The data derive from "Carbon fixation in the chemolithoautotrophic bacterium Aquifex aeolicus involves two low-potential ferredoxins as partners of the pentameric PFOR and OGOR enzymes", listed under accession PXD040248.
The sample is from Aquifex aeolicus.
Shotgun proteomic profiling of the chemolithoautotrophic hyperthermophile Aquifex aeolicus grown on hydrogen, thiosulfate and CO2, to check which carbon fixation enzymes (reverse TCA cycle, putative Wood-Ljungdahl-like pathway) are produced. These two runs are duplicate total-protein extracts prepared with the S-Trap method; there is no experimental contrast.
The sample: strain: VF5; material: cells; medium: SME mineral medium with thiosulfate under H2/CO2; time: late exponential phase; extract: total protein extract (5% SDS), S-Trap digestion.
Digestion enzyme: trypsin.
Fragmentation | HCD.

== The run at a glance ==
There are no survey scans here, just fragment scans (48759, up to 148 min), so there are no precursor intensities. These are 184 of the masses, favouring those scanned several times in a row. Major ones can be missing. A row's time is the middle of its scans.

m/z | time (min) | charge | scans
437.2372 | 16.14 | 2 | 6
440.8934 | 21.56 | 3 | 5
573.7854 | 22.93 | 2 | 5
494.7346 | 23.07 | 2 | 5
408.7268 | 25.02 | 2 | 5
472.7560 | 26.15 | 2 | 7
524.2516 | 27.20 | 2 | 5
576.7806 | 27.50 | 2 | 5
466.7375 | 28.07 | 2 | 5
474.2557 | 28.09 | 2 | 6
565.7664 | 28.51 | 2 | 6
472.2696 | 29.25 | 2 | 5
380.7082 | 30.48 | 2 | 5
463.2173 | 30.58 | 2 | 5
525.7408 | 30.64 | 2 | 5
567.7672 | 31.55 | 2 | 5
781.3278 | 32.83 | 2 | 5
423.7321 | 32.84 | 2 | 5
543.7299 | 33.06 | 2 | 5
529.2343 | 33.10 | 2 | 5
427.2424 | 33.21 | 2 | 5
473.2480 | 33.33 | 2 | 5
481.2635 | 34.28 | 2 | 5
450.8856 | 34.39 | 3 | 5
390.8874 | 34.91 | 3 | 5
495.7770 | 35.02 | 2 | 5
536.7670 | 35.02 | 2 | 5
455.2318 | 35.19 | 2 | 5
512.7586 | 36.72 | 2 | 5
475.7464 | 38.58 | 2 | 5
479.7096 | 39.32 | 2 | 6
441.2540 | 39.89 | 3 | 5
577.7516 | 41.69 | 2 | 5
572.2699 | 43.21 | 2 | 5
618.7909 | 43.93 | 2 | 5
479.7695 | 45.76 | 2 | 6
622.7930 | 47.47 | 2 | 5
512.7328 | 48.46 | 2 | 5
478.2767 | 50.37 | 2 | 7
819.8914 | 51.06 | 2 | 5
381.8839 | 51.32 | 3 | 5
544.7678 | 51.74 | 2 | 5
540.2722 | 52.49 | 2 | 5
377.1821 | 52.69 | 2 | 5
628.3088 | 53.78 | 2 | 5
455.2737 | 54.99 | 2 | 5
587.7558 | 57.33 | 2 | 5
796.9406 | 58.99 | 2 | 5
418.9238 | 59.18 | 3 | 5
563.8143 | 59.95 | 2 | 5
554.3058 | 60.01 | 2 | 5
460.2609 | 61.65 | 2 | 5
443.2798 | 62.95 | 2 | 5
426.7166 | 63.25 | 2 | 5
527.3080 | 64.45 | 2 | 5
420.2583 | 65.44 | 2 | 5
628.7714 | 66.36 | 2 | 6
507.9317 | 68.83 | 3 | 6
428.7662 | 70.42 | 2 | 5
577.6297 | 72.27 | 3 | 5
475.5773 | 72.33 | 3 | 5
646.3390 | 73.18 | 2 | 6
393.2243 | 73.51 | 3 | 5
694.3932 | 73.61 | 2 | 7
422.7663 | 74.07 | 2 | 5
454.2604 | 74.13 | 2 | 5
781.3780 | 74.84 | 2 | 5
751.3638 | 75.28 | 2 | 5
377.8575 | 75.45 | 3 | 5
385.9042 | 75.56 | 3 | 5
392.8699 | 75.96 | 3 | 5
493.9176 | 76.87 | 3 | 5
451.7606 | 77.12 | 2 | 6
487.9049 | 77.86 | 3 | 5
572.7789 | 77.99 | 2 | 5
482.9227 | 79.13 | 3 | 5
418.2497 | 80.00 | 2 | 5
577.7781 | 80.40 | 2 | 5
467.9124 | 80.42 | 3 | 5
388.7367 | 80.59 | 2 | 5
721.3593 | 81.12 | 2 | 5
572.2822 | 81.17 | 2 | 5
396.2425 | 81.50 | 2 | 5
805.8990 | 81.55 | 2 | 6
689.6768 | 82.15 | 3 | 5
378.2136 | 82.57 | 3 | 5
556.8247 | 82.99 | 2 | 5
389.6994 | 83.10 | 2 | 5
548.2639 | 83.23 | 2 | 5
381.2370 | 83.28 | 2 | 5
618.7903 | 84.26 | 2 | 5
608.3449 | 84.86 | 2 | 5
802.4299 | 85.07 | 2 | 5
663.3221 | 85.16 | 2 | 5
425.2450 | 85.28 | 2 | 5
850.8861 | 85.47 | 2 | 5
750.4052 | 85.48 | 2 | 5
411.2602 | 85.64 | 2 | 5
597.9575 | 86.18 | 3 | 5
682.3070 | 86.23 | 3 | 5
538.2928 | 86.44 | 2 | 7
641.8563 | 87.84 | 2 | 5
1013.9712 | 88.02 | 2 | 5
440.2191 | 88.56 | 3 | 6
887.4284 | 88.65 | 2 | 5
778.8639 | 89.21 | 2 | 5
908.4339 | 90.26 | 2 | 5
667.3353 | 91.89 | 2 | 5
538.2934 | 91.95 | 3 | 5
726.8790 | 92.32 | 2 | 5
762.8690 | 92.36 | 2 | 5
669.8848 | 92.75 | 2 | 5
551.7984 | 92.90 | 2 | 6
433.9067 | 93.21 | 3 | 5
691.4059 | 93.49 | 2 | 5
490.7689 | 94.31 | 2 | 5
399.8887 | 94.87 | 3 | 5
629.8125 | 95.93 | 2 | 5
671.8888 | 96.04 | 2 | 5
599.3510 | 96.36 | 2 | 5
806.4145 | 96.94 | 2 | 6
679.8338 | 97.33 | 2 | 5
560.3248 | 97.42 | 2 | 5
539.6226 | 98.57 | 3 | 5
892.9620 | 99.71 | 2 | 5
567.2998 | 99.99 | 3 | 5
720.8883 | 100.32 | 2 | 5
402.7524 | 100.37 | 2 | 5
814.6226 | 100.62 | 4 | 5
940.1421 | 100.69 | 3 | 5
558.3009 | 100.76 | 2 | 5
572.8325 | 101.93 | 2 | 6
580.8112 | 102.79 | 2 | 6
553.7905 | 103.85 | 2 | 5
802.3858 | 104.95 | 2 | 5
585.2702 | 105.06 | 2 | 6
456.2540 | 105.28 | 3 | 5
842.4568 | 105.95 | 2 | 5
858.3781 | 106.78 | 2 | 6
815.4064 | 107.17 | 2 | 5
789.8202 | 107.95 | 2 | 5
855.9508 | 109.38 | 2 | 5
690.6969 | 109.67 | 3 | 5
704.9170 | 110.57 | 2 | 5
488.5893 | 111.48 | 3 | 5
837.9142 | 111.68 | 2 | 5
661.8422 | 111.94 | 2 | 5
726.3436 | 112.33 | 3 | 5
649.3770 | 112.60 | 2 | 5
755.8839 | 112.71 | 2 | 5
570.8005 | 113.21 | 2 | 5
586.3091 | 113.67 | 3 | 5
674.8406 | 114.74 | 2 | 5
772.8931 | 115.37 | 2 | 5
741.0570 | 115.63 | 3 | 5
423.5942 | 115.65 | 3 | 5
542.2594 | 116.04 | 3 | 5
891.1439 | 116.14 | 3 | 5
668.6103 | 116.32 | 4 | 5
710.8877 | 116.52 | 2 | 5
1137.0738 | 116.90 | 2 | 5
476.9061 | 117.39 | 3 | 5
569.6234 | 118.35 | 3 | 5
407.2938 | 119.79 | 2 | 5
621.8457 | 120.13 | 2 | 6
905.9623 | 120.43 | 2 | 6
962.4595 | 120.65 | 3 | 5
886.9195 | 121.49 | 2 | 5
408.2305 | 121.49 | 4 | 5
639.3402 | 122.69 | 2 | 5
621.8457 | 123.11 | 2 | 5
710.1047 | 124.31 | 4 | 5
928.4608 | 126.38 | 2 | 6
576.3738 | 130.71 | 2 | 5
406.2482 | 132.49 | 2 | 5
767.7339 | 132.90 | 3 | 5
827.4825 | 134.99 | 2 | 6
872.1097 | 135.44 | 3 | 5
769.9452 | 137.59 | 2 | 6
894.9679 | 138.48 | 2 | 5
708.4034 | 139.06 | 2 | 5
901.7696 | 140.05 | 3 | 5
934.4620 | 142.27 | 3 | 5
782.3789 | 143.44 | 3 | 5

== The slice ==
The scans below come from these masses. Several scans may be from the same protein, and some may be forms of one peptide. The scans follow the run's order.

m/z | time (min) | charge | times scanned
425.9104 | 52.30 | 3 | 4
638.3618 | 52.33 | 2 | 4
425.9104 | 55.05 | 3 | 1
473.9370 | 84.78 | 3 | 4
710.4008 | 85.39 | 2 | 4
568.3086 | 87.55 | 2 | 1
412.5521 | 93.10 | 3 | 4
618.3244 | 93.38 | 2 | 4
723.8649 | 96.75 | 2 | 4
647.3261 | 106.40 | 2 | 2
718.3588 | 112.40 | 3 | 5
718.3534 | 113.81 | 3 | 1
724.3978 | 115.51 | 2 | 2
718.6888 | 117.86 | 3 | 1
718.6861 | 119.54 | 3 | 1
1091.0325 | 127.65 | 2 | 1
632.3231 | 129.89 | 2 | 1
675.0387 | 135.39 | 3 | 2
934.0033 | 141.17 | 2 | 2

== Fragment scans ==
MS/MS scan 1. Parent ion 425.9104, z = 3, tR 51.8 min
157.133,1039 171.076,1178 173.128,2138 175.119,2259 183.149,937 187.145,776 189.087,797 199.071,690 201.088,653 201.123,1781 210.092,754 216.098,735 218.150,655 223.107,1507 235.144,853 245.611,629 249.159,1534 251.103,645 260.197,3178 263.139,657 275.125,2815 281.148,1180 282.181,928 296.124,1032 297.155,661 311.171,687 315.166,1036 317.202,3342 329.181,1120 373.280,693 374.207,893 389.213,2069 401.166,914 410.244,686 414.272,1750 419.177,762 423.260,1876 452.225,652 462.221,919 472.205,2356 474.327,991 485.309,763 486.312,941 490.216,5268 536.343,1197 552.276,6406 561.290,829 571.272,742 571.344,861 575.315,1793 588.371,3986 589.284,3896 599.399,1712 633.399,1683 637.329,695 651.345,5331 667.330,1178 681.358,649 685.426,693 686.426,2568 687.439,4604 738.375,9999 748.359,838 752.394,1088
Proposed peptides:
1. HHGSAVVNTIIK (confidence 99%)
From: Metallophosphoesterase TT1561-like domain-containing protein (aq_1956, O67769)
Peak labels: 187.15 (y3++), 201.09 (b4-H2O++), 210.09 (b4++), 216.10 (GSA internal), 245.61 (b5++), 260.20 (y2), 275.13 (b2), 297.16 (VNT-H2O internal), 311.17 (NTI-H2O internal), 315.17 (VNT internal), 329.18 (NTI internal), 373.28 (y3), 401.17 (b4-H2O), 419.18 (b4), 452.23 (b9++), 462.22 (a5), 472.21 (b5-H2O), 474.33 (y4), 490.22 (b5), 561.29 (a6), 571.27 (b6-H2O), 571.34 (y5-NH3), 588.37 (y5), 589.28 (b6), 687.44 (y6)

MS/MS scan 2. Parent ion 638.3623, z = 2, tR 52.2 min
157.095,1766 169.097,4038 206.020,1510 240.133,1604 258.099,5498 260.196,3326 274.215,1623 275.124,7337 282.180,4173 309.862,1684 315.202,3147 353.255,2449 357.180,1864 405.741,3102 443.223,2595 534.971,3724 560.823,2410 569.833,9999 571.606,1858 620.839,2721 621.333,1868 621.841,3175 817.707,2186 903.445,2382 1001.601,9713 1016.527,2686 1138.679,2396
Proposed peptides:
1. HHGSAVVNTIIK (confidence 90%)
From: Metallophosphoesterase TT1561-like domain-containing protein (aq_1956, O67769)
Peak labels: 260.20 (y2), 275.12 (b2), 443.22 (b9-H2O++), 560.82 (y11-H2O++), 569.83 (y11++), 903.45 (b9), 1001.60 (y10), 1016.53 (b10)

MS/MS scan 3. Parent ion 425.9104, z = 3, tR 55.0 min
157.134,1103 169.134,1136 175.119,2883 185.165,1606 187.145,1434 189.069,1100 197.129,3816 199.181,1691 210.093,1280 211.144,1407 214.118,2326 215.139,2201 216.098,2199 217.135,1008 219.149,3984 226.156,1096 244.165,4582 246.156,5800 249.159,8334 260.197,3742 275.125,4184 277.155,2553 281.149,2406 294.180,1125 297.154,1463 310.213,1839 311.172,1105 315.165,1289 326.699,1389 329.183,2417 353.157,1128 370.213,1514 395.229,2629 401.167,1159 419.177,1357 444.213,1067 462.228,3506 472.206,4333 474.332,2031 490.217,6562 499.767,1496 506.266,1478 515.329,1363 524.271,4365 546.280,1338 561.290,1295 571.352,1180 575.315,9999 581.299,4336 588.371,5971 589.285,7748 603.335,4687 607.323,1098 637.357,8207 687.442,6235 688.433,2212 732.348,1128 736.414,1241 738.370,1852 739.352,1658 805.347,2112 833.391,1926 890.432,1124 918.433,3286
The same precursor as scan 1, but 3 min later. Shared peaks include scan 1's b4++, b5, b6, y2, y3++, y4, y5 and y6.
Proposed peptides:
1. HHGSAVVNTIIK (confidence 99%)
From: Metallophosphoesterase TT1561-like domain-containing protein (aq_1956, O67769)
Peak labels: 187.15 (y3++), 210.09 (b4++), 216.10 (GSA internal), 260.20 (y2), 275.13 (b2), 297.15 (VNT-H2O internal), 311.17 (NTI-H2O internal), 315.17 (VNT internal), 329.18 (NTI internal), 353.16 (HGSA internal), 401.17 (b4-H2O), 419.18 (b4), 472.21 (b5-H2O), 474.33 (y4), 490.22 (b5), 499.77 (b10-H2O++), 561.29 (a6), 571.35 (y5-NH3), 588.37 (y5), 589.29 (b6), 687.44 (y6)
Probably co-isolated: GGVIETFK [z=2] - 214.12 (b3), 294.18 (y2), 395.23 (y3), 524.27 (y4), 637.36 (y5)

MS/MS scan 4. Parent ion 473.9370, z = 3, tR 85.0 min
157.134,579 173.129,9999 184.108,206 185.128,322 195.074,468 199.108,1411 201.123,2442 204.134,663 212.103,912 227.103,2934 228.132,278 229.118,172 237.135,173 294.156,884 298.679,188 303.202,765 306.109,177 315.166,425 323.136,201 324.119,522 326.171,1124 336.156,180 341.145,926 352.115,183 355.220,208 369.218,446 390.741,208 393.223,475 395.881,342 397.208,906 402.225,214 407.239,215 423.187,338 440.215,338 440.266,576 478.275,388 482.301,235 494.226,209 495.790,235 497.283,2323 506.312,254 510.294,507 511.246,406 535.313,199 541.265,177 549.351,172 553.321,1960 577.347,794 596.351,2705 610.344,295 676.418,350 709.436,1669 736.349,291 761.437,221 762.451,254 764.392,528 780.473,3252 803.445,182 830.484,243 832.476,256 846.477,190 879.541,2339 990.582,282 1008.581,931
Proposed peptides:
1. SLNPEVAIVGHVGK (confidence 99%)
From: Metallophosphoesterase TT1561-like domain-containing protein (aq_1956, O67769)
Peak labels: 157.13 (AI-CO internal), 173.13 (a2), 184.11 (NP-CO internal), 185.13 (AI internal), 199.11 (PE-CO internal), 201.12 (b2), 204.13 (y2), 212.10 (NP internal), 227.10 (PE internal), 228.13 (LN internal), 229.12 (EV internal), 237.14 (HV internal), 294.16 (VGH internal), 298.68 (y6++), 303.20 (y3), 315.17 (b3), 323.14 (NPE-H2O internal), 326.17 (PEV internal), 341.15 (NPE internal), 355.22 (y7++), 369.22 (y11+++), 390.74 (y8++), 393.22 (VGHV internal), 397.21 (PEVA internal), 407.24 (IVGH internal), 440.22 (NPEV internal), 440.27 (y4), 495.79 (y10-H2O++), 497.28 (y5), 510.29 (PEVAI internal), 541.27 (b5), 553.32 (y11++), 596.35 (y6), 610.34 (y12++), 709.44 (y7), 780.47 (y8), 879.54 (y9), 990.58 (y10-H2O), 1008.58 (y10)

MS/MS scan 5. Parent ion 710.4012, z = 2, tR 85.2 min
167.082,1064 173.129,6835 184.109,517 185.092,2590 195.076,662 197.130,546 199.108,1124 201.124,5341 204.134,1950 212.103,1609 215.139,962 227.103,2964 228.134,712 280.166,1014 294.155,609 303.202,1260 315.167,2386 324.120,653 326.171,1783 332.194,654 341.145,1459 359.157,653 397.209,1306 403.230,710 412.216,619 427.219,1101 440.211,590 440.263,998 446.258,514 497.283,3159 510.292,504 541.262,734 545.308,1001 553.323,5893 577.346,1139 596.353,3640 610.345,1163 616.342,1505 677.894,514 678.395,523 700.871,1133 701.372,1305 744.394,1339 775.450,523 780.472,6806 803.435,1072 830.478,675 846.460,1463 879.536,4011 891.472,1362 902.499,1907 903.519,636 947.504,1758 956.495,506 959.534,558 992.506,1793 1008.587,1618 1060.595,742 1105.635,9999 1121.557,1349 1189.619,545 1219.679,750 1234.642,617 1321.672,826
The same neutral mass as scan 4, in a different charge state and at about the same time. Shared peaks include scan 4's y4, y5, y6, y8, y9, y10, y11++ and y12++.
Proposed peptides:
1. SLNPEVAIVGHVGK (confidence 99%)
From: Metallophosphoesterase TT1561-like domain-containing protein (aq_1956, O67769)
Peak labels: 173.13 (a2), 184.11 (NP-CO internal), 199.11 (PE-CO internal), 201.12 (b2), 204.13 (y2), 212.10 (NP internal), 227.10 (PE internal), 228.13 (LN internal), 294.16 (VGH internal), 303.20 (y3), 315.17 (b3), 326.17 (PEV internal), 341.15 (NPE internal), 397.21 (PEVA internal), 412.22 (b4), 440.21 (NPEV internal), 440.26 (y4), 497.28 (y5), 510.29 (PEVAI internal), 541.26 (b5), 553.32 (y11++), 596.35 (y6), 610.35 (y12++), 780.47 (y8), 879.54 (y9), 1008.59 (y10), 1105.64 (y11), 1219.68 (y12)

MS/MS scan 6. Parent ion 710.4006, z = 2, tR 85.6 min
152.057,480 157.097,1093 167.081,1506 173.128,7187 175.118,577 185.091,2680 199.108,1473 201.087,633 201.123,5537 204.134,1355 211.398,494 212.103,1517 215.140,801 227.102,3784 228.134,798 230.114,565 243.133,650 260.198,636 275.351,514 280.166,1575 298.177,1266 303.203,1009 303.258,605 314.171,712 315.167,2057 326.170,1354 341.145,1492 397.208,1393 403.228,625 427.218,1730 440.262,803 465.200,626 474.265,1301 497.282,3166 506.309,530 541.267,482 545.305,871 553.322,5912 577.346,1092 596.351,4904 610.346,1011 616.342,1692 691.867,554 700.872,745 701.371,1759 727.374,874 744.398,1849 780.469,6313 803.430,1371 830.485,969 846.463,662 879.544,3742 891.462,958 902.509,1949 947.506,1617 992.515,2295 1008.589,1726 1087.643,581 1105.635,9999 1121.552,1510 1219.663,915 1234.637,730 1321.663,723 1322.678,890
The same precursor as scan 5 and at about the same time. Recurring here: scan 5's y5, y6, y8, y9, y10, y11, y11++ and y12++.
Proposed peptides:
1. SLNPEVAIVGHVGK (confidence 99%)
From: Metallophosphoesterase TT1561-like domain-containing protein (aq_1956, O67769)
Peak labels: 157.10 (VG internal), 173.13 (a2), 199.11 (PE-CO internal), 201.12 (b2), 204.13 (y2), 212.10 (NP internal), 227.10 (PE internal), 228.13 (LN internal), 303.20 (y3), 315.17 (b3), 326.17 (PEV internal), 341.15 (NPE internal), 397.21 (PEVA internal), 440.26 (y4), 497.28 (y5), 541.27 (b5), 553.32 (y11++), 596.35 (y6), 610.35 (y12++), 780.47 (y8), 879.54 (y9), 1008.59 (y10), 1105.64 (y11)

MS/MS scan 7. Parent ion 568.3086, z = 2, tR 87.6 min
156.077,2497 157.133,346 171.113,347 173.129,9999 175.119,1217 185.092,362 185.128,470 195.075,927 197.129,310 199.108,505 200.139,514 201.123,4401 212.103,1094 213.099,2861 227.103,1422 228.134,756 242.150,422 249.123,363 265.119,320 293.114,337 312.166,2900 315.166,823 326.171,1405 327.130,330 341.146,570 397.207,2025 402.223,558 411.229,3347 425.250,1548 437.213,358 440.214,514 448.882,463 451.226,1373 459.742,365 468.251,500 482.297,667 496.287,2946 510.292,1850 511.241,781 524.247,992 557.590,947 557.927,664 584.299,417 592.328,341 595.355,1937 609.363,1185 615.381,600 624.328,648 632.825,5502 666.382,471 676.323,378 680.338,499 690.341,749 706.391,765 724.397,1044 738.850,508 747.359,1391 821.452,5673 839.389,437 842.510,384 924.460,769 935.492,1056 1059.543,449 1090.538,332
Compared with scan 6, this peptide measures about 284.18 Da lighter. The peaks in common include that scan's b2 and b3. Moved by the same mass: scan 6's y4 to 156.08 (y1 here), y5 to 213.10 (y2 here), y6 to 312.17 (y3 here), y8 to 496.29 (y5 here), y9 to 595.36 (y6 here).
Proposed peptides:
1. SLNPEVAIVGH (confidence 99%)
From: Metallophosphoesterase TT1561-like domain-containing protein (aq_1956, O67769)
Peak labels: 156.08 (y1), 157.13 (AI-CO internal), 171.11 (VA internal), 173.13 (a2), 185.13 (AI internal), 199.11 (PE-CO internal), 200.14 (LN-CO internal), 201.12 (b2), 212.10 (NP internal), 213.10 (y2), 227.10 (PE internal), 228.13 (LN internal), 312.17 (y3), 315.17 (b3), 326.17 (PEV internal), 341.15 (NPE internal), 397.21 (PEVA internal), 402.22 (y8-H2O++), 411.23 (y8++), 425.25 (y4), 440.21 (NPEV internal), 459.74 (y9-NH3++), 468.25 (y9++), 496.29 (y5), 510.29 (PEVAI internal), 595.36 (y6), 609.36 (PEVAIV internal), 706.39 (y7-H2O), 724.40 (y7), 821.45 (y8), 935.49 (y9)

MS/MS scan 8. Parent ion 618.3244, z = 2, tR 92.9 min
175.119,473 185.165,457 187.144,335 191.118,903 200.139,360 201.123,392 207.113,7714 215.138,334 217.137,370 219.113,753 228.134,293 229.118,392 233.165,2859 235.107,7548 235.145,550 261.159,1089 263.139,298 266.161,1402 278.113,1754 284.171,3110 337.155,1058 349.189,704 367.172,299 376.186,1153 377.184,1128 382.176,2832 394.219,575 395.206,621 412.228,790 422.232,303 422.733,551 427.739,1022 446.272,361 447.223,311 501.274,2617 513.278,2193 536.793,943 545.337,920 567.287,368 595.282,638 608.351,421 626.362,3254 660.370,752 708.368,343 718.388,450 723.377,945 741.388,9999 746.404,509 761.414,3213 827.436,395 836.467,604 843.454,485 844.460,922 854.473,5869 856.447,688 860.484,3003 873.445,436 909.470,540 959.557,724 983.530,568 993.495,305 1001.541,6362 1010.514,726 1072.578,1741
Proposed peptides:
1. YAFLDLTQHK (confidence 99%)
From: Metallophosphoesterase TT1561-like domain-containing protein (aq_1956, O67769)
Peak labels: 187.14 (LT-CO internal), 191.12 (AF-CO internal), 201.12 (LD-CO internal), 207.11 (a2), 215.14 (LT internal), 219.11 (AF internal), 229.12 (LD internal), 233.17 (FL-CO internal), 235.11 (b2), 261.16 (FL internal), 266.16 (y2-H2O), 284.17 (y2), 367.17 (TQH internal), 376.19 (FLD internal), 382.18 (b3), 394.22 (y3-H2O), 395.21 (y3-NH3), 412.23 (y3), 427.74 (y7++), 447.22 (AFLD internal), 501.27 (y8++), 513.28 (y4), 536.79 (y9++), 608.35 (y5-H2O), 626.36 (y5), 723.38 (b6), 741.39 (y6), 836.47 (y7-H2O), 854.47 (y7), 983.53 (y8-H2O), 1001.54 (y8), 1072.58 (y9)
Probably co-isolated: GGYVVTDVTLGR [z=2] - 175.12 (y1), 278.11 (b3), 377.18 (b4), 446.27 (y4), 545.34 (y5), 660.37 (y6), 761.41 (y7), 860.48 (y8), 959.56 (y9)

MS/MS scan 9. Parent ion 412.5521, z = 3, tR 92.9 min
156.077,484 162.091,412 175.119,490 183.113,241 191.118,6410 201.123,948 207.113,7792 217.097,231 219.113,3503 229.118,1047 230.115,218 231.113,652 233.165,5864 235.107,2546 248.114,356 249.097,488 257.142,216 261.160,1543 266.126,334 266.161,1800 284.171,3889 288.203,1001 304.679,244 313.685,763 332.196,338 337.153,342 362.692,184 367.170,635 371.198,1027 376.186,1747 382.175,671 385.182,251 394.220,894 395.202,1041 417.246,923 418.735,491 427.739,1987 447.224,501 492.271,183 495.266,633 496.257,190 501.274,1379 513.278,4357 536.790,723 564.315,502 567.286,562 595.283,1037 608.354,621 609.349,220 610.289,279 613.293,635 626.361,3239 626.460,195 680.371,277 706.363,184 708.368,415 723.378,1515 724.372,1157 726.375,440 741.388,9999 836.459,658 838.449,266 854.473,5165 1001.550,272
Same neutral mass as scan 8, at another charge and at about the same time. Shared peaks include that scan's y2, y4, y5, y6, y7, y7++, y8++ and y9++.
Proposed peptides:
1. YAFLDLTQHK (confidence 99%)
From: Metallophosphoesterase TT1561-like domain-containing protein (aq_1956, O67769)
Peak labels: 191.12 (AF-CO internal), 201.12 (LD-CO internal), 207.11 (a2), 217.10 (b2-H2O), 219.11 (AF internal), 229.12 (LD internal), 230.12 (TQ internal), 233.17 (FL-CO internal), 235.11 (b2), 257.14 (y4++), 261.16 (FL internal), 266.13 (QH internal), 266.16 (y2-H2O), 284.17 (y2), 304.68 (y5-H2O++), 313.69 (y5++), 332.20 (AFL internal), 367.17 (TQH internal), 371.20 (y6++), 376.19 (FLD internal), 382.18 (b3), 394.22 (y3-H2O), 395.20 (y3-NH3), 418.74 (y7-H2O++), 427.74 (y7++), 447.22 (AFLD internal), 492.27 (y8-H2O++), 495.27 (y4-H2O), 501.27 (y8++), 513.28 (y4), 536.79 (y9++), 608.35 (y5-H2O), 610.29 (b5), 626.36 (y5), 741.39 (y6), 836.46 (y7-H2O), 854.47 (y7)

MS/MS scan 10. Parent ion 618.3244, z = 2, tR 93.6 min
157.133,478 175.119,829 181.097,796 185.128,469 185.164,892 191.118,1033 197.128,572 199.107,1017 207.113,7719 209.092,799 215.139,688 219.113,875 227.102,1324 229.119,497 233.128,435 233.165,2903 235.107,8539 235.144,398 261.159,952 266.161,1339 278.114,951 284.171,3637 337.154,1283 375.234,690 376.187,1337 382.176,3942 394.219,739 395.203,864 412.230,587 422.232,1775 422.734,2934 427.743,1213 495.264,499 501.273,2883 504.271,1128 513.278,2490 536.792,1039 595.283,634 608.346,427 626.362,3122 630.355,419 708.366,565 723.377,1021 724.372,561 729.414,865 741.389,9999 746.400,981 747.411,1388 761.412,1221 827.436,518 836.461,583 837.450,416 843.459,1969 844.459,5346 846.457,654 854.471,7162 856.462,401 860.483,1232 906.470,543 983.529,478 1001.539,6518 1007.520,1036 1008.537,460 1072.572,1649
The same precursor as scan 8. Shared peaks include that scan's y5, y6, y7, y7++, y8, y8++, y9 and y9++.
Proposed peptides:
1. YAFLDLTQHK (confidence 99%)
From: Metallophosphoesterase TT1561-like domain-containing protein (aq_1956, O67769)
Peak labels: 191.12 (AF-CO internal), 197.13 (LT-H2O internal), 207.11 (a2), 215.14 (LT internal), 219.11 (AF internal), 229.12 (LD internal), 233.17 (FL-CO internal), 235.11 (b2), 261.16 (FL internal), 266.16 (y2-H2O), 284.17 (y2), 376.19 (FLD internal), 382.18 (b3), 394.22 (y3-H2O), 395.20 (y3-NH3), 412.23 (y3), 427.74 (y7++), 495.26 (b4), 501.27 (y8++), 513.28 (y4), 536.79 (y9++), 608.35 (y5-H2O), 626.36 (y5), 723.38 (b6), 741.39 (y6), 836.46 (y7-H2O), 837.45 (y7-NH3), 854.47 (y7), 983.53 (y8-H2O), 1001.54 (y8), 1072.57 (y9)

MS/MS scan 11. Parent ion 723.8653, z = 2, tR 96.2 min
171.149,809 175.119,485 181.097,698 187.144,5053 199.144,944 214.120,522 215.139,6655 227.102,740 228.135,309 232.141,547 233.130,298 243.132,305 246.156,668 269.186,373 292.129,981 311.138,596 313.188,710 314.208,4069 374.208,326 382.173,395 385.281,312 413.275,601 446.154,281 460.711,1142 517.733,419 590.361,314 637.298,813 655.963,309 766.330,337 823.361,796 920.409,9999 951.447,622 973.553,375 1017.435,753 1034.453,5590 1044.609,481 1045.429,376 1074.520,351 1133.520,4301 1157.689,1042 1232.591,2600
Proposed peptides:
1. TIVVNPGEFEEGR (confidence 99%)
From: Metallophosphoesterase TT1561-like domain-containing protein (aq_1956, O67769)
Peak labels: 171.15 (VV-CO internal), 175.12 (y1), 187.14 (a2), 199.14 (VV internal), 214.12 (VN internal), 215.14 (b2), 232.14 (y2), 313.19 (VVN internal), 314.21 (b3), 385.28 (a4), 413.28 (b4), 460.71 (y8++), 517.73 (y9++), 637.30 (y5), 766.33 (y6), 823.36 (y7), 920.41 (y8), 1017.44 (y9-NH3), 1034.45 (y9), 1133.52 (y10), 1232.59 (y11)

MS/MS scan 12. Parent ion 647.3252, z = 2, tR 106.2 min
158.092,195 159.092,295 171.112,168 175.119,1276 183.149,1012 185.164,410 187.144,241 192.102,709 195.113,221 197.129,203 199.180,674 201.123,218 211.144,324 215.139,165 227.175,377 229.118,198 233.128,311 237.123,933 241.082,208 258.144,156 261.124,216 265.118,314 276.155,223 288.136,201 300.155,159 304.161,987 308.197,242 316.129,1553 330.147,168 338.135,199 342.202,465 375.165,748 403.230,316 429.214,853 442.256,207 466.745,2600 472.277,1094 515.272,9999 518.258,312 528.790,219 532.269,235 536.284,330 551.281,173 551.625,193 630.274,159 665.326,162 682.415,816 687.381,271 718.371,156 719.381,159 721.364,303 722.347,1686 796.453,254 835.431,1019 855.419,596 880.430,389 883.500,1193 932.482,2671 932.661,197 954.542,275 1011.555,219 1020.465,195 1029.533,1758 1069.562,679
Proposed peptides:
1. YTPPIGEFVDR (confidence 99%)
From: Metallophosphoesterase TT1561-like domain-containing protein (aq_1956, O67769)
Peak labels: 158.09 (y1-NH3), 171.11 (IG internal), 175.12 (y1), 183.15 (PI-CO internal), 195.11 (PP internal), 211.14 (PI internal), 237.12 (a2), 265.12 (b2), 300.16 (IGE internal), 308.20 (PPI internal), 466.75 (y8++), 515.27 (y9++), 536.28 (y4), 665.33 (y5), 722.35 (y6), 835.43 (y7), 932.48 (y8), 1029.53 (y9)

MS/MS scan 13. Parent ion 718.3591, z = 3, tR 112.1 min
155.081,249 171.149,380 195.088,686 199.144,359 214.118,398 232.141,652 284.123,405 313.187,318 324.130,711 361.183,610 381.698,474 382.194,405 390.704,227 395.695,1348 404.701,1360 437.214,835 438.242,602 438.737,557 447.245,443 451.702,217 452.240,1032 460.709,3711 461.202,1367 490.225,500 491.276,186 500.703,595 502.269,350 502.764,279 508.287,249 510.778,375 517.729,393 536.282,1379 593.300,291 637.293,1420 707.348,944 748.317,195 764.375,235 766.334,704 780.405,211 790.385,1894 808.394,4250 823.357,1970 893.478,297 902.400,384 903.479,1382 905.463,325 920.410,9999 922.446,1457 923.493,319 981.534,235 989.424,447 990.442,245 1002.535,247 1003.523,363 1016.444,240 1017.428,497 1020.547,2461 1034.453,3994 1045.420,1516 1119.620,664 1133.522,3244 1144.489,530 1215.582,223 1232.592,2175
Against scan 11, the neutral mass is about 706.34 Da heavier. Shared peaks include that scan's y6, y7, y8, y8++, y9, y9++, y10 and y11. Moved by the same mass: that scan's b3 to 1020.55 (b10 here), b4 to 1119.62 (b11 here).
Proposed peptides:
1. GHELVGNTIVVNPGEFEEGR (confidence 99%)
From: Metallophosphoesterase TT1561-like domain-containing protein (aq_1956, O67769)
Peak labels: 155.08 (PG internal), 171.15 (VV-CO internal), 195.09 (b2), 199.14 (VV internal), 214.12 (VN internal), 232.14 (y2), 284.12 (PGE internal), 313.19 (VVN internal), 324.13 (b3), 361.18 (y3), 395.70 (b8-H2O++), 404.70 (b8++), 437.21 (b4), 451.70 (y8-H2O++), 452.24 (b9-H2O++), 460.71 (y8++), 490.23 (y4), 502.27 (b10-NH3++), 508.29 (a5), 510.78 (b10++), 517.73 (y9++), 536.28 (b5), 593.30 (b6), 637.29 (y5), 707.35 (b7), 766.33 (y6), 780.41 (a8), 790.39 (b8-H2O), 808.39 (b8), 823.36 (y7), 902.40 (y8-H2O), 920.41 (y8), 1002.54 (b10-H2O), 1003.52 (b10-NH3), 1016.44 (y9-H2O), 1017.43 (y9-NH3), 1020.55 (b10), 1034.45 (y9), 1119.62 (b11), 1133.52 (y10), 1232.59 (y11)

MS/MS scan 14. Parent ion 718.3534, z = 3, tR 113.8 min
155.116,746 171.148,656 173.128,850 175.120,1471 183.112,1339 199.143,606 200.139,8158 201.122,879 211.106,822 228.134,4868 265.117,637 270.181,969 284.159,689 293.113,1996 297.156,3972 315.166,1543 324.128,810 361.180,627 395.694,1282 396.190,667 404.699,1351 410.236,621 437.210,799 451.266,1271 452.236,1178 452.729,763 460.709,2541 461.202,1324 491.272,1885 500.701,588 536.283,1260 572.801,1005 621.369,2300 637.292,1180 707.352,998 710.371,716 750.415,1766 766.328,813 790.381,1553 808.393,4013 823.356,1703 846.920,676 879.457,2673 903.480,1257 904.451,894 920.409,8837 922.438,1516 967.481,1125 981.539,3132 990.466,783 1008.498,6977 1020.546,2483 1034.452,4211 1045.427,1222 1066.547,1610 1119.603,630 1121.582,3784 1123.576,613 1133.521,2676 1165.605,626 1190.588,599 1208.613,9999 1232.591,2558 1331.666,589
The same precursor as scan 13, but 2 min later. The peaks in common include scan 13's y5, y6, y7, y8, y8++, y9, y10 and y11.
Proposed peptides:
1. GHELVGNTIVVNPGEFEEGR (confidence 90%)
From: Metallophosphoesterase TT1561-like domain-containing protein (aq_1956, O67769)
Peak labels: 171.15 (VV-CO internal), 175.12 (y1), 199.14 (VV internal), 270.18 (LVG internal), 297.16 (b6++), 324.13 (b3), 361.18 (y3), 395.69 (b8-H2O++), 396.19 (b8-NH3++), 404.70 (b8++), 410.24 (VVNP internal), 437.21 (b4), 452.24 (b9-H2O++), 452.73 (b9-NH3++), 460.71 (y8++), 536.28 (b5), 637.29 (y5), 707.35 (b7), 766.33 (y6), 790.38 (b8-H2O), 808.39 (b8), 823.36 (y7), 903.48 (b9-H2O), 904.45 (b9-NH3), 920.41 (y8), 1020.55 (b10), 1034.45 (y9), 1119.60 (b11), 1133.52 (y10), 1232.59 (y11)

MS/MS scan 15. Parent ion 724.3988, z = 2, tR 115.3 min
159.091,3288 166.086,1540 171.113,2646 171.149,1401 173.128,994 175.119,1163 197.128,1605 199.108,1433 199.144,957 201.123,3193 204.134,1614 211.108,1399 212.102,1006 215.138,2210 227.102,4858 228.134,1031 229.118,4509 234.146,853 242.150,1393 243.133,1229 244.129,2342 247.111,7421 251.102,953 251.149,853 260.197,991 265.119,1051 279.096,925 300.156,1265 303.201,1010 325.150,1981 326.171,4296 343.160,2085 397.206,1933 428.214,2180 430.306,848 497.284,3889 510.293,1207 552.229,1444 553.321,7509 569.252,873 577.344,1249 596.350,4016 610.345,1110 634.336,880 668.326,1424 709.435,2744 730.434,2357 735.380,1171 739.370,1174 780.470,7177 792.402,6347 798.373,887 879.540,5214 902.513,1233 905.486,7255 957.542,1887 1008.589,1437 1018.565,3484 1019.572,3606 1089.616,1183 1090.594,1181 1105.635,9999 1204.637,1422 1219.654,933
Compared with scan 4, the neutral mass is about 27.99 Da heavier. Shared peaks include scan 4's y5, y6, y7, y8, y9, y10, y11++ and y12++. Shifted by that mass: that scan's b2 to 229.12, b3 to 343.16, b5 to 569.25.
Proposed peptides:
1. [Formyl]-SLNPEVAIVGHVGK (confidence 65%)
From: Metallophosphoesterase TT1561-like domain-containing protein (aq_1956, O67769), if the peptide is right
Peak labels: 171.11 (VA internal), 199.11 (PE-CO internal), 201.12 (a2), 204.13 (y2), 211.11 (b2-H2O), 212.10 (NP internal), 227.10 (PE internal), 228.13 (LN internal), 229.12 (b2), 300.16 (EVA internal), 303.20 (y3), 325.15 (b3-H2O), 326.17 (PEV internal), 343.16 (b3), 397.21 (PEVA internal), 497.28 (y5), 510.29 (PEVAI internal), 552.23 (b5-NH3), 553.32 (y11++), 569.25 (b5), 596.35 (y6), 610.35 (y12++), 668.33 (b6), 709.44 (y7), 780.47 (y8), 879.54 (y9), 1008.59 (y10), 1105.64 (y11)

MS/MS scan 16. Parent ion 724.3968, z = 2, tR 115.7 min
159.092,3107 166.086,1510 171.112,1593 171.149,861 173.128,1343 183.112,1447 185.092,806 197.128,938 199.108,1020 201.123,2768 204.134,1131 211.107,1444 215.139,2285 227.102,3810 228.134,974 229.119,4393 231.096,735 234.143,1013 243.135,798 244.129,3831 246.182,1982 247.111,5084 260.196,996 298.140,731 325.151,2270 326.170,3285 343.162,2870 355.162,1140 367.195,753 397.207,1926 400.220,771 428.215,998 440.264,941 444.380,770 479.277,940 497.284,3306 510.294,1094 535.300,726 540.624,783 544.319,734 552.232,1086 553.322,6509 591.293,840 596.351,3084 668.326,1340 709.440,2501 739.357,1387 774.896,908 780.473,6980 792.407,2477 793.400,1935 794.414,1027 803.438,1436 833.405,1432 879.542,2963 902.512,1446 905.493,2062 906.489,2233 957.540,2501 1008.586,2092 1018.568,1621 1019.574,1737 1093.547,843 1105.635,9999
Relative to scan 4, the neutral mass is about 27.99 Da heavier. The peaks in common include that scan's y4, y5, y6, y7, y8, y9, y10 and y11++. Moved by the same mass: scan 4's b2 to 229.12, b3 to 343.16.
Proposed peptides:
1. [Formyl]-SLNPEVAIVGHVGK (confidence 75%)
From: Metallophosphoesterase TT1561-like domain-containing protein (aq_1956, O67769), if the peptide is right
Peak labels: 171.11 (VA internal), 199.11 (PE-CO internal), 201.12 (a2), 204.13 (y2), 211.11 (b2-H2O), 227.10 (PE internal), 228.13 (LN internal), 229.12 (b2), 325.15 (b3-H2O), 326.17 (PEV internal), 343.16 (b3), 397.21 (PEVA internal), 440.26 (y4), 497.28 (y5), 510.29 (PEVAI internal), 544.32 (y11-H2O++), 552.23 (b5-NH3), 553.32 (y11++), 596.35 (y6), 668.33 (b6), 709.44 (y7), 739.36 (b7), 780.47 (y8), 879.54 (y9), 1008.59 (y10), 1105.64 (y11)

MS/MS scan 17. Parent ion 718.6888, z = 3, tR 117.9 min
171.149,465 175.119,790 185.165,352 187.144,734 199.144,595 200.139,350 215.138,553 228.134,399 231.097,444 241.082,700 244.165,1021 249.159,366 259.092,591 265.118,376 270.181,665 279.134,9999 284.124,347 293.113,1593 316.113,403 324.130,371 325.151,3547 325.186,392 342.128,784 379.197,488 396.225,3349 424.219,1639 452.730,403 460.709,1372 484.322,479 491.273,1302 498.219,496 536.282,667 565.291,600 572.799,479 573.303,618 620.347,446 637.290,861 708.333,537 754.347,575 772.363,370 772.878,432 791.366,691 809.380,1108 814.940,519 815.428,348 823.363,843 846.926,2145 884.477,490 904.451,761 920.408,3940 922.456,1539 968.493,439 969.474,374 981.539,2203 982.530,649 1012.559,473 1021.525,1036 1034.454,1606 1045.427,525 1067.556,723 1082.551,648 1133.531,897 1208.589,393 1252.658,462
Compared with scan 13, this peptide measures about 0.99 Da heavier. Recurring here: scan 13's b3, b5, y5, y7, y8, y8++, y9 and y10. Moved by the same mass: that scan's b7 to 708.33, b8 to 809.38, b10 to 1021.53.
Proposed peptides:
1. GHELVGN[Deamidated]TIVVNPGEFEEGR (confidence 98%)
From: Metallophosphoesterase TT1561-like domain-containing protein (aq_1956, O67769)
Peak labels: 175.12 (y1), 270.18 (LVG internal), 284.12 (PGE internal), 316.11 (EEG internal), 324.13 (b3), 452.73 (b9-H2O++), 460.71 (y8++), 536.28 (b5), 637.29 (y5), 708.33 (b7), 772.36 (y14-H2O++), 791.37 (b8-H2O), 809.38 (b8), 823.36 (y7), 904.45 (b9-H2O), 920.41 (y8), 922.46 (b9), 1021.53 (b10), 1034.45 (y9), 1133.53 (y10)

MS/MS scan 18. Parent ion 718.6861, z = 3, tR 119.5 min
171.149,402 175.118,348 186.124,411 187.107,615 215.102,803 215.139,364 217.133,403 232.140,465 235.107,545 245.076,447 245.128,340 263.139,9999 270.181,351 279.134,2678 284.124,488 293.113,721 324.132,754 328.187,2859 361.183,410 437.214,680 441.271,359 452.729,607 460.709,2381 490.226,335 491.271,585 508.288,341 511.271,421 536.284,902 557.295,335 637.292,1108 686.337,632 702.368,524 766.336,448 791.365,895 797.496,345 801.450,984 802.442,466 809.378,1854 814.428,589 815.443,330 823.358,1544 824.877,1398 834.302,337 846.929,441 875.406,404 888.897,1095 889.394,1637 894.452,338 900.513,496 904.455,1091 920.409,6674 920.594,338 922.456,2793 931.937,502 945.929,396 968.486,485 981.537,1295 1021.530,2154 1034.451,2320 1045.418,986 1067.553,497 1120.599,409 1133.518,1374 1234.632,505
The same precursor as scan 17, but 2 min later. Recurring here: scan 17's b10, y1, y5, y7, y8, y8++, y9 and y10.
Proposed peptides:
1. GHELVGN[Deamidated]TIVVNPGEFEEGR (confidence 95%)
From: Metallophosphoesterase TT1561-like domain-containing protein (aq_1956, O67769)
Peak labels: 175.12 (y1), 215.14 (TI internal), 232.14 (y2), 270.18 (LVG internal), 284.12 (PGE internal), 324.13 (b3), 361.18 (y3), 437.21 (b4), 452.73 (b9-H2O++), 460.71 (y8++), 490.23 (y4), 508.29 (a5), 511.27 (b10++), 536.28 (b5), 637.29 (y5), 766.34 (y6), 791.37 (b8-H2O), 809.38 (b8), 823.36 (y7), 904.46 (b9-H2O), 920.41 (y8), 922.46 (b9), 1021.53 (b10), 1034.45 (y9), 1120.60 (b11), 1133.52 (y10), 1234.63 (b12)

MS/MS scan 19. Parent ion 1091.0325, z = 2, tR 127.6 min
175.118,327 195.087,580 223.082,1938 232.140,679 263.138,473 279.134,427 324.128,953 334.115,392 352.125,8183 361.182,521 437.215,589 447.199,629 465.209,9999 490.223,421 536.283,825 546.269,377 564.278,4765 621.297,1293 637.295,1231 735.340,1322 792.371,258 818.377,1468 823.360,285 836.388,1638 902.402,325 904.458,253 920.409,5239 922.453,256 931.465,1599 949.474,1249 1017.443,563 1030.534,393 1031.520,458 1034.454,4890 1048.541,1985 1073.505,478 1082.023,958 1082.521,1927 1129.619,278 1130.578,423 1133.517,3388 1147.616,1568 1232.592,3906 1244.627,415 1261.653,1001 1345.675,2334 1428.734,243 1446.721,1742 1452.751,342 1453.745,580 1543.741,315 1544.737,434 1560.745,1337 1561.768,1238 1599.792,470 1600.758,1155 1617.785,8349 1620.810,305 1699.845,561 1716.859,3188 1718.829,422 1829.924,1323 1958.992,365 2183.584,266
Compared with scan 13, this peptide measures about 27.99 Da heavier. Shared peaks include that scan's y3, y4, y5, y7, y8, y9, y10 and y11. Shifted by that mass: scan 13's b2 to 223.08, b3 to 352.13, b4 to 465.21, b5 to 564.28, b6 to 621.30.
Proposed peptides:
1. [Formyl]-GHELVGNTIVVNPGEFEEGR (confidence 90%)
From: Metallophosphoesterase TT1561-like domain-containing protein (aq_1956, O67769)
Peak labels: 175.12 (y1), 195.09 (a2), 223.08 (b2), 232.14 (y2), 324.13 (a3), 334.12 (b3-H2O), 352.13 (b3), 361.18 (y3), 437.22 (a4), 447.20 (b4-H2O), 465.21 (b4), 490.22 (y4), 536.28 (a5), 546.27 (b5-H2O), 564.28 (b5), 621.30 (b6), 637.30 (y5), 735.34 (b7), 818.38 (b8-H2O), 823.36 (y7), 836.39 (b8), 902.40 (y8-H2O), 920.41 (y8), 931.47 (b9-H2O), 949.47 (b9), 1030.53 (b10-H2O), 1031.52 (b10-NH3), 1034.45 (y9), 1048.54 (b10), 1082.02 (prec-H2O++), 1082.52 (prec-NH3++), 1130.58 (b11-NH3), 1133.52 (y10), 1147.62 (b11), 1232.59 (y11), 1244.63 (b12-NH3), 1261.65 (b12), 1345.68 (y12), 1446.72 (y13), 1543.74 (y14-NH3), 1544.74 (y14-NH3 iso1), 1600.76 (y15-NH3), 1617.79 (y15), 1699.85 (y16-NH3), 1716.86 (y16), 1829.92 (y17), 1958.99 (y18)

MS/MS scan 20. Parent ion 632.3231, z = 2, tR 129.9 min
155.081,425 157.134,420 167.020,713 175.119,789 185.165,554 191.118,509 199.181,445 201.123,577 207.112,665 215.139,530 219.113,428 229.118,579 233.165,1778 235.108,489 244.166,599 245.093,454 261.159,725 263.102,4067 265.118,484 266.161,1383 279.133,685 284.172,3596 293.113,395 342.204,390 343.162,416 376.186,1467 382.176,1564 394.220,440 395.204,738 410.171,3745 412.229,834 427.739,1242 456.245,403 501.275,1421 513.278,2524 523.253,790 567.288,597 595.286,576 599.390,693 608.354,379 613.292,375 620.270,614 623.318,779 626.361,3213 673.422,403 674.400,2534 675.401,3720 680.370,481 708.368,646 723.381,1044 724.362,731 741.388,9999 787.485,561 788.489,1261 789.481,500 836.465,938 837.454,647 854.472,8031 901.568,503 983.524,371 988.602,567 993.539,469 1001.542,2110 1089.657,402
Relative to scan 9, the neutral mass is about 28.00 Da heavier. Recurring here: scan 9's y2, y4, y5, y6, y7, y7++ and y8++. Shifted by that mass: that scan's b2 to 263.10, b3 to 410.17.
Proposed peptides:
1. [Formyl]-YAFLDLTQHK (confidence 90%)
From: Metallophosphoesterase TT1561-like domain-containing protein (aq_1956, O67769)
Peak labels: 191.12 (AF-CO internal), 201.12 (LD-CO internal), 215.14 (LT internal), 219.11 (AF internal), 229.12 (LD internal), 233.17 (FL-CO internal), 235.11 (a2), 245.09 (b2-H2O), 261.16 (FL internal), 263.10 (b2), 266.16 (y2-H2O), 284.17 (y2), 342.20 (LDL internal), 376.19 (FLD internal), 382.18 (a3), 394.22 (y3-H2O), 395.20 (y3-NH3), 410.17 (b3), 412.23 (y3), 427.74 (y7++), 501.28 (y8++), 513.28 (y4), 523.25 (b4), 608.35 (y5-H2O), 620.27 (b5-H2O), 623.32 (prec-H2O++), 626.36 (y5), 723.38 (y6-H2O), 724.36 (y6-NH3), 741.39 (y6), 836.47 (y7-H2O), 854.47 (y7), 983.52 (y8-H2O), 1001.54 (y8)

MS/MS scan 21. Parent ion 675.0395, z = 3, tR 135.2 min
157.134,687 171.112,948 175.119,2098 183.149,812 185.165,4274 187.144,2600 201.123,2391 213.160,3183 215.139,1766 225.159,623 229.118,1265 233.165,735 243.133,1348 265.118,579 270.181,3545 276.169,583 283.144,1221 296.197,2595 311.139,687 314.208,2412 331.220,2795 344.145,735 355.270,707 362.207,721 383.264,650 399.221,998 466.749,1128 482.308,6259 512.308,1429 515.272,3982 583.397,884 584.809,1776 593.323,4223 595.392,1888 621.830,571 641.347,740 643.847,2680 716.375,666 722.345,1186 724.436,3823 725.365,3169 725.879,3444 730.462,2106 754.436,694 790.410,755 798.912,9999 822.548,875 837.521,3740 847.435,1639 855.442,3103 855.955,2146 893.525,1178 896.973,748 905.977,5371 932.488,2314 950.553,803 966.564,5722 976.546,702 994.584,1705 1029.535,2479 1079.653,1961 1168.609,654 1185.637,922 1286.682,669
Proposed peptides: no reliable match

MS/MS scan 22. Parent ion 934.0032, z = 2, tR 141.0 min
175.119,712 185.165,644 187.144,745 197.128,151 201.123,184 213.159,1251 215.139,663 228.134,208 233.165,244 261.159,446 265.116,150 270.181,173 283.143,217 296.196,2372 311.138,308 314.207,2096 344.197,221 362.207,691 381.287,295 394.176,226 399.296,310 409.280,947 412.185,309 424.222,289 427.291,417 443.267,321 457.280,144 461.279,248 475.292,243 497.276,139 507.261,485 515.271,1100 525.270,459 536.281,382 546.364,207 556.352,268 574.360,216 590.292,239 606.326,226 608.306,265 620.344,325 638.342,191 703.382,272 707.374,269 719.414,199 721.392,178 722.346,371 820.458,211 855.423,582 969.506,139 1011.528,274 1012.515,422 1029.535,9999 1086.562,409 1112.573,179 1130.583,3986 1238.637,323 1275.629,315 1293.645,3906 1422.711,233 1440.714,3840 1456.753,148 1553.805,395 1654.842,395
Against scan 12, the neutral mass is about 573.36 Da heavier. Recurring here: scan 12's y1, y4, y6, y9 and y9++.
Proposed peptides:
1. LVTIFYTPPIGEFVDR (confidence 99%)
From: Metallophosphoesterase TT1561-like domain-containing protein (aq_1956, O67769)
Peak labels: 175.12 (y1), 185.17 (a2), 187.14 (TI-CO internal), 197.13 (TI-H2O internal), 201.12 (VT internal), 213.16 (b2), 215.14 (TI internal), 233.17 (IF-CO internal), 261.16 (IF internal), 265.12 (YT internal), 283.14 (FY-CO internal), 296.20 (b3-H2O), 311.14 (FY internal), 314.21 (b3), 344.20 (TIF-H2O internal), 362.21 (TIF internal), 394.18 (FYT-H2O internal), 399.30 (a4), 409.28 (b4-H2O), 412.19 (FYT internal), 424.22 (IFY internal), 427.29 (b4), 461.28 (VTIF internal), 515.27 (y9++), 525.27 (TIFY internal), 536.28 (y4), 546.36 (a5), 556.35 (b5-H2O), 574.36 (b5), 719.41 (b6-H2O), 722.35 (y6), 820.46 (b7-H2O), 1011.53 (y9-H2O), 1012.52 (y9-NH3), 1029.54 (y9), 1112.57 (y10-H2O), 1130.58 (y10), 1275.63 (y11-H2O), 1293.65 (y11), 1422.71 (y12-H2O), 1440.71 (y12), 1553.81 (y13), 1654.84 (y14)

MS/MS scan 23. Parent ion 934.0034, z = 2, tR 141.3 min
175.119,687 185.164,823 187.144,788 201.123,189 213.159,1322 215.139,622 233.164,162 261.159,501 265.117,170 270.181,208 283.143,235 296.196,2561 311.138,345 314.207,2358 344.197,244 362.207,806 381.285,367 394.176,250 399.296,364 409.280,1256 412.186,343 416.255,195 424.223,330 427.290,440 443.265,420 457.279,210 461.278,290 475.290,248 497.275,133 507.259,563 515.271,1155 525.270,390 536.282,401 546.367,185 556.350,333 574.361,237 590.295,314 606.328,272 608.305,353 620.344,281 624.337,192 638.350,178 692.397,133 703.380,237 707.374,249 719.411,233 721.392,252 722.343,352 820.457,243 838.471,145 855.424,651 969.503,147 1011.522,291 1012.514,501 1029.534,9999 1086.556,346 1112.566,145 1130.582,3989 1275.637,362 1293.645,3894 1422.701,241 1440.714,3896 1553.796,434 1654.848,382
Same precursor as scan 22 and at about the same time. The peaks in common include that scan's y6, y9, y9++, y10, y11, y12, y13 and y14.
Proposed peptides:
1. LVTIFYTPPIGEFVDR (confidence 99%)
From: Metallophosphoesterase TT1561-like domain-containing protein (aq_1956, O67769)
Peak labels: 175.12 (y1), 185.16 (a2), 187.14 (TI-CO internal), 201.12 (VT internal), 213.16 (b2), 215.14 (TI internal), 233.16 (IF-CO internal), 261.16 (IF internal), 265.12 (YT internal), 283.14 (FY-CO internal), 296.20 (b3-H2O), 311.14 (FY internal), 314.21 (b3), 344.20 (TIF-H2O internal), 362.21 (TIF internal), 394.18 (FYT-H2O internal), 399.30 (a4), 409.28 (b4-H2O), 412.19 (FYT internal), 424.22 (IFY internal), 427.29 (b4), 461.28 (VTIF internal), 515.27 (y9++), 525.27 (TIFY internal), 536.28 (y4), 546.37 (a5), 556.35 (b5-H2O), 574.36 (b5), 719.41 (b6-H2O), 722.34 (y6), 820.46 (b7-H2O), 838.47 (b7), 1011.52 (y9-H2O), 1012.51 (y9-NH3), 1029.53 (y9), 1112.57 (y10-H2O), 1130.58 (y10), 1275.64 (y11-H2O), 1293.65 (y11), 1422.70 (y12-H2O), 1440.71 (y12), 1553.80 (y13), 1654.85 (y14)

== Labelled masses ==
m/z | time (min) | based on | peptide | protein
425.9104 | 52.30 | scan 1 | HHGSAVVNTIIK | Metallophosphoesterase TT1561-like domain-containing protein (O67769)
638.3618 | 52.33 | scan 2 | HHGSAVVNTIIK | Metallophosphoesterase TT1561-like domain-containing protein (O67769)
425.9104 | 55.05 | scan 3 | HHGSAVVNTIIK | Metallophosphoesterase TT1561-like domain-containing protein (O67769)
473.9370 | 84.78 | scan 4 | SLNPEVAIVGHVGK | Metallophosphoesterase TT1561-like domain-containing protein (O67769)
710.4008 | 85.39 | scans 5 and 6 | SLNPEVAIVGHVGK | Metallophosphoesterase TT1561-like domain-containing protein (O67769)
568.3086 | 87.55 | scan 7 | SLNPEVAIVGH | Metallophosphoesterase TT1561-like domain-containing protein (O67769)
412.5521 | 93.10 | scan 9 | YAFLDLTQHK | Metallophosphoesterase TT1561-like domain-containing protein (O67769)
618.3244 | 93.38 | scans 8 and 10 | YAFLDLTQHK | Metallophosphoesterase TT1561-like domain-containing protein (O67769)
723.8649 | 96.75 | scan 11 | TIVVNPGEFEEGR | Metallophosphoesterase TT1561-like domain-containing protein (O67769)
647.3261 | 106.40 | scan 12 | YTPPIGEFVDR | Metallophosphoesterase TT1561-like domain-containing protein (O67769)
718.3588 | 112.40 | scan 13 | GHELVGNTIVVNPGEFEEGR | Metallophosphoesterase TT1561-like domain-containing protein (O67769)
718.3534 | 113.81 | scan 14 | GHELVGNTIVVNPGEFEEGR | Metallophosphoesterase TT1561-like domain-containing protein (O67769)
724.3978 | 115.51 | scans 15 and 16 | [Formyl]-SLNPEVAIVGHVGK (uncertain) | Metallophosphoesterase TT1561-like domain-containing protein (O67769), if the peptide is right
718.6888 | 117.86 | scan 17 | GHELVGN[Deamidated]TIVVNPGEFEEGR | Metallophosphoesterase TT1561-like domain-containing protein (O67769)
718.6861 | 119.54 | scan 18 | GHELVGN[Deamidated]TIVVNPGEFEEGR | Metallophosphoesterase TT1561-like domain-containing protein (O67769)
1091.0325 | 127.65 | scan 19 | [Formyl]-GHELVGNTIVVNPGEFEEGR | Metallophosphoesterase TT1561-like domain-containing protein (O67769)
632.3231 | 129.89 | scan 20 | [Formyl]-YAFLDLTQHK | Metallophosphoesterase TT1561-like domain-containing protein (O67769)
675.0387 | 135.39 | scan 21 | unlabelled | -
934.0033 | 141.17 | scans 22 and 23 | LVTIFYTPPIGEFVDR | Metallophosphoesterase TT1561-like domain-containing protein (O67769)

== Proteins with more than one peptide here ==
- Scans 1, 2, 3, 4, 5, 6, 7, 8, 9, 10, 11, 12, 13, 14, 17, 18, 19, 20, 22 and 23: 8 peptides of Metallophosphoesterase TT1561-like domain-containing protein (aq_1956, O67769). These scans cover residues 176-191 and 198-253 of its 260 residues. Scans 15 and 16 may belong here too.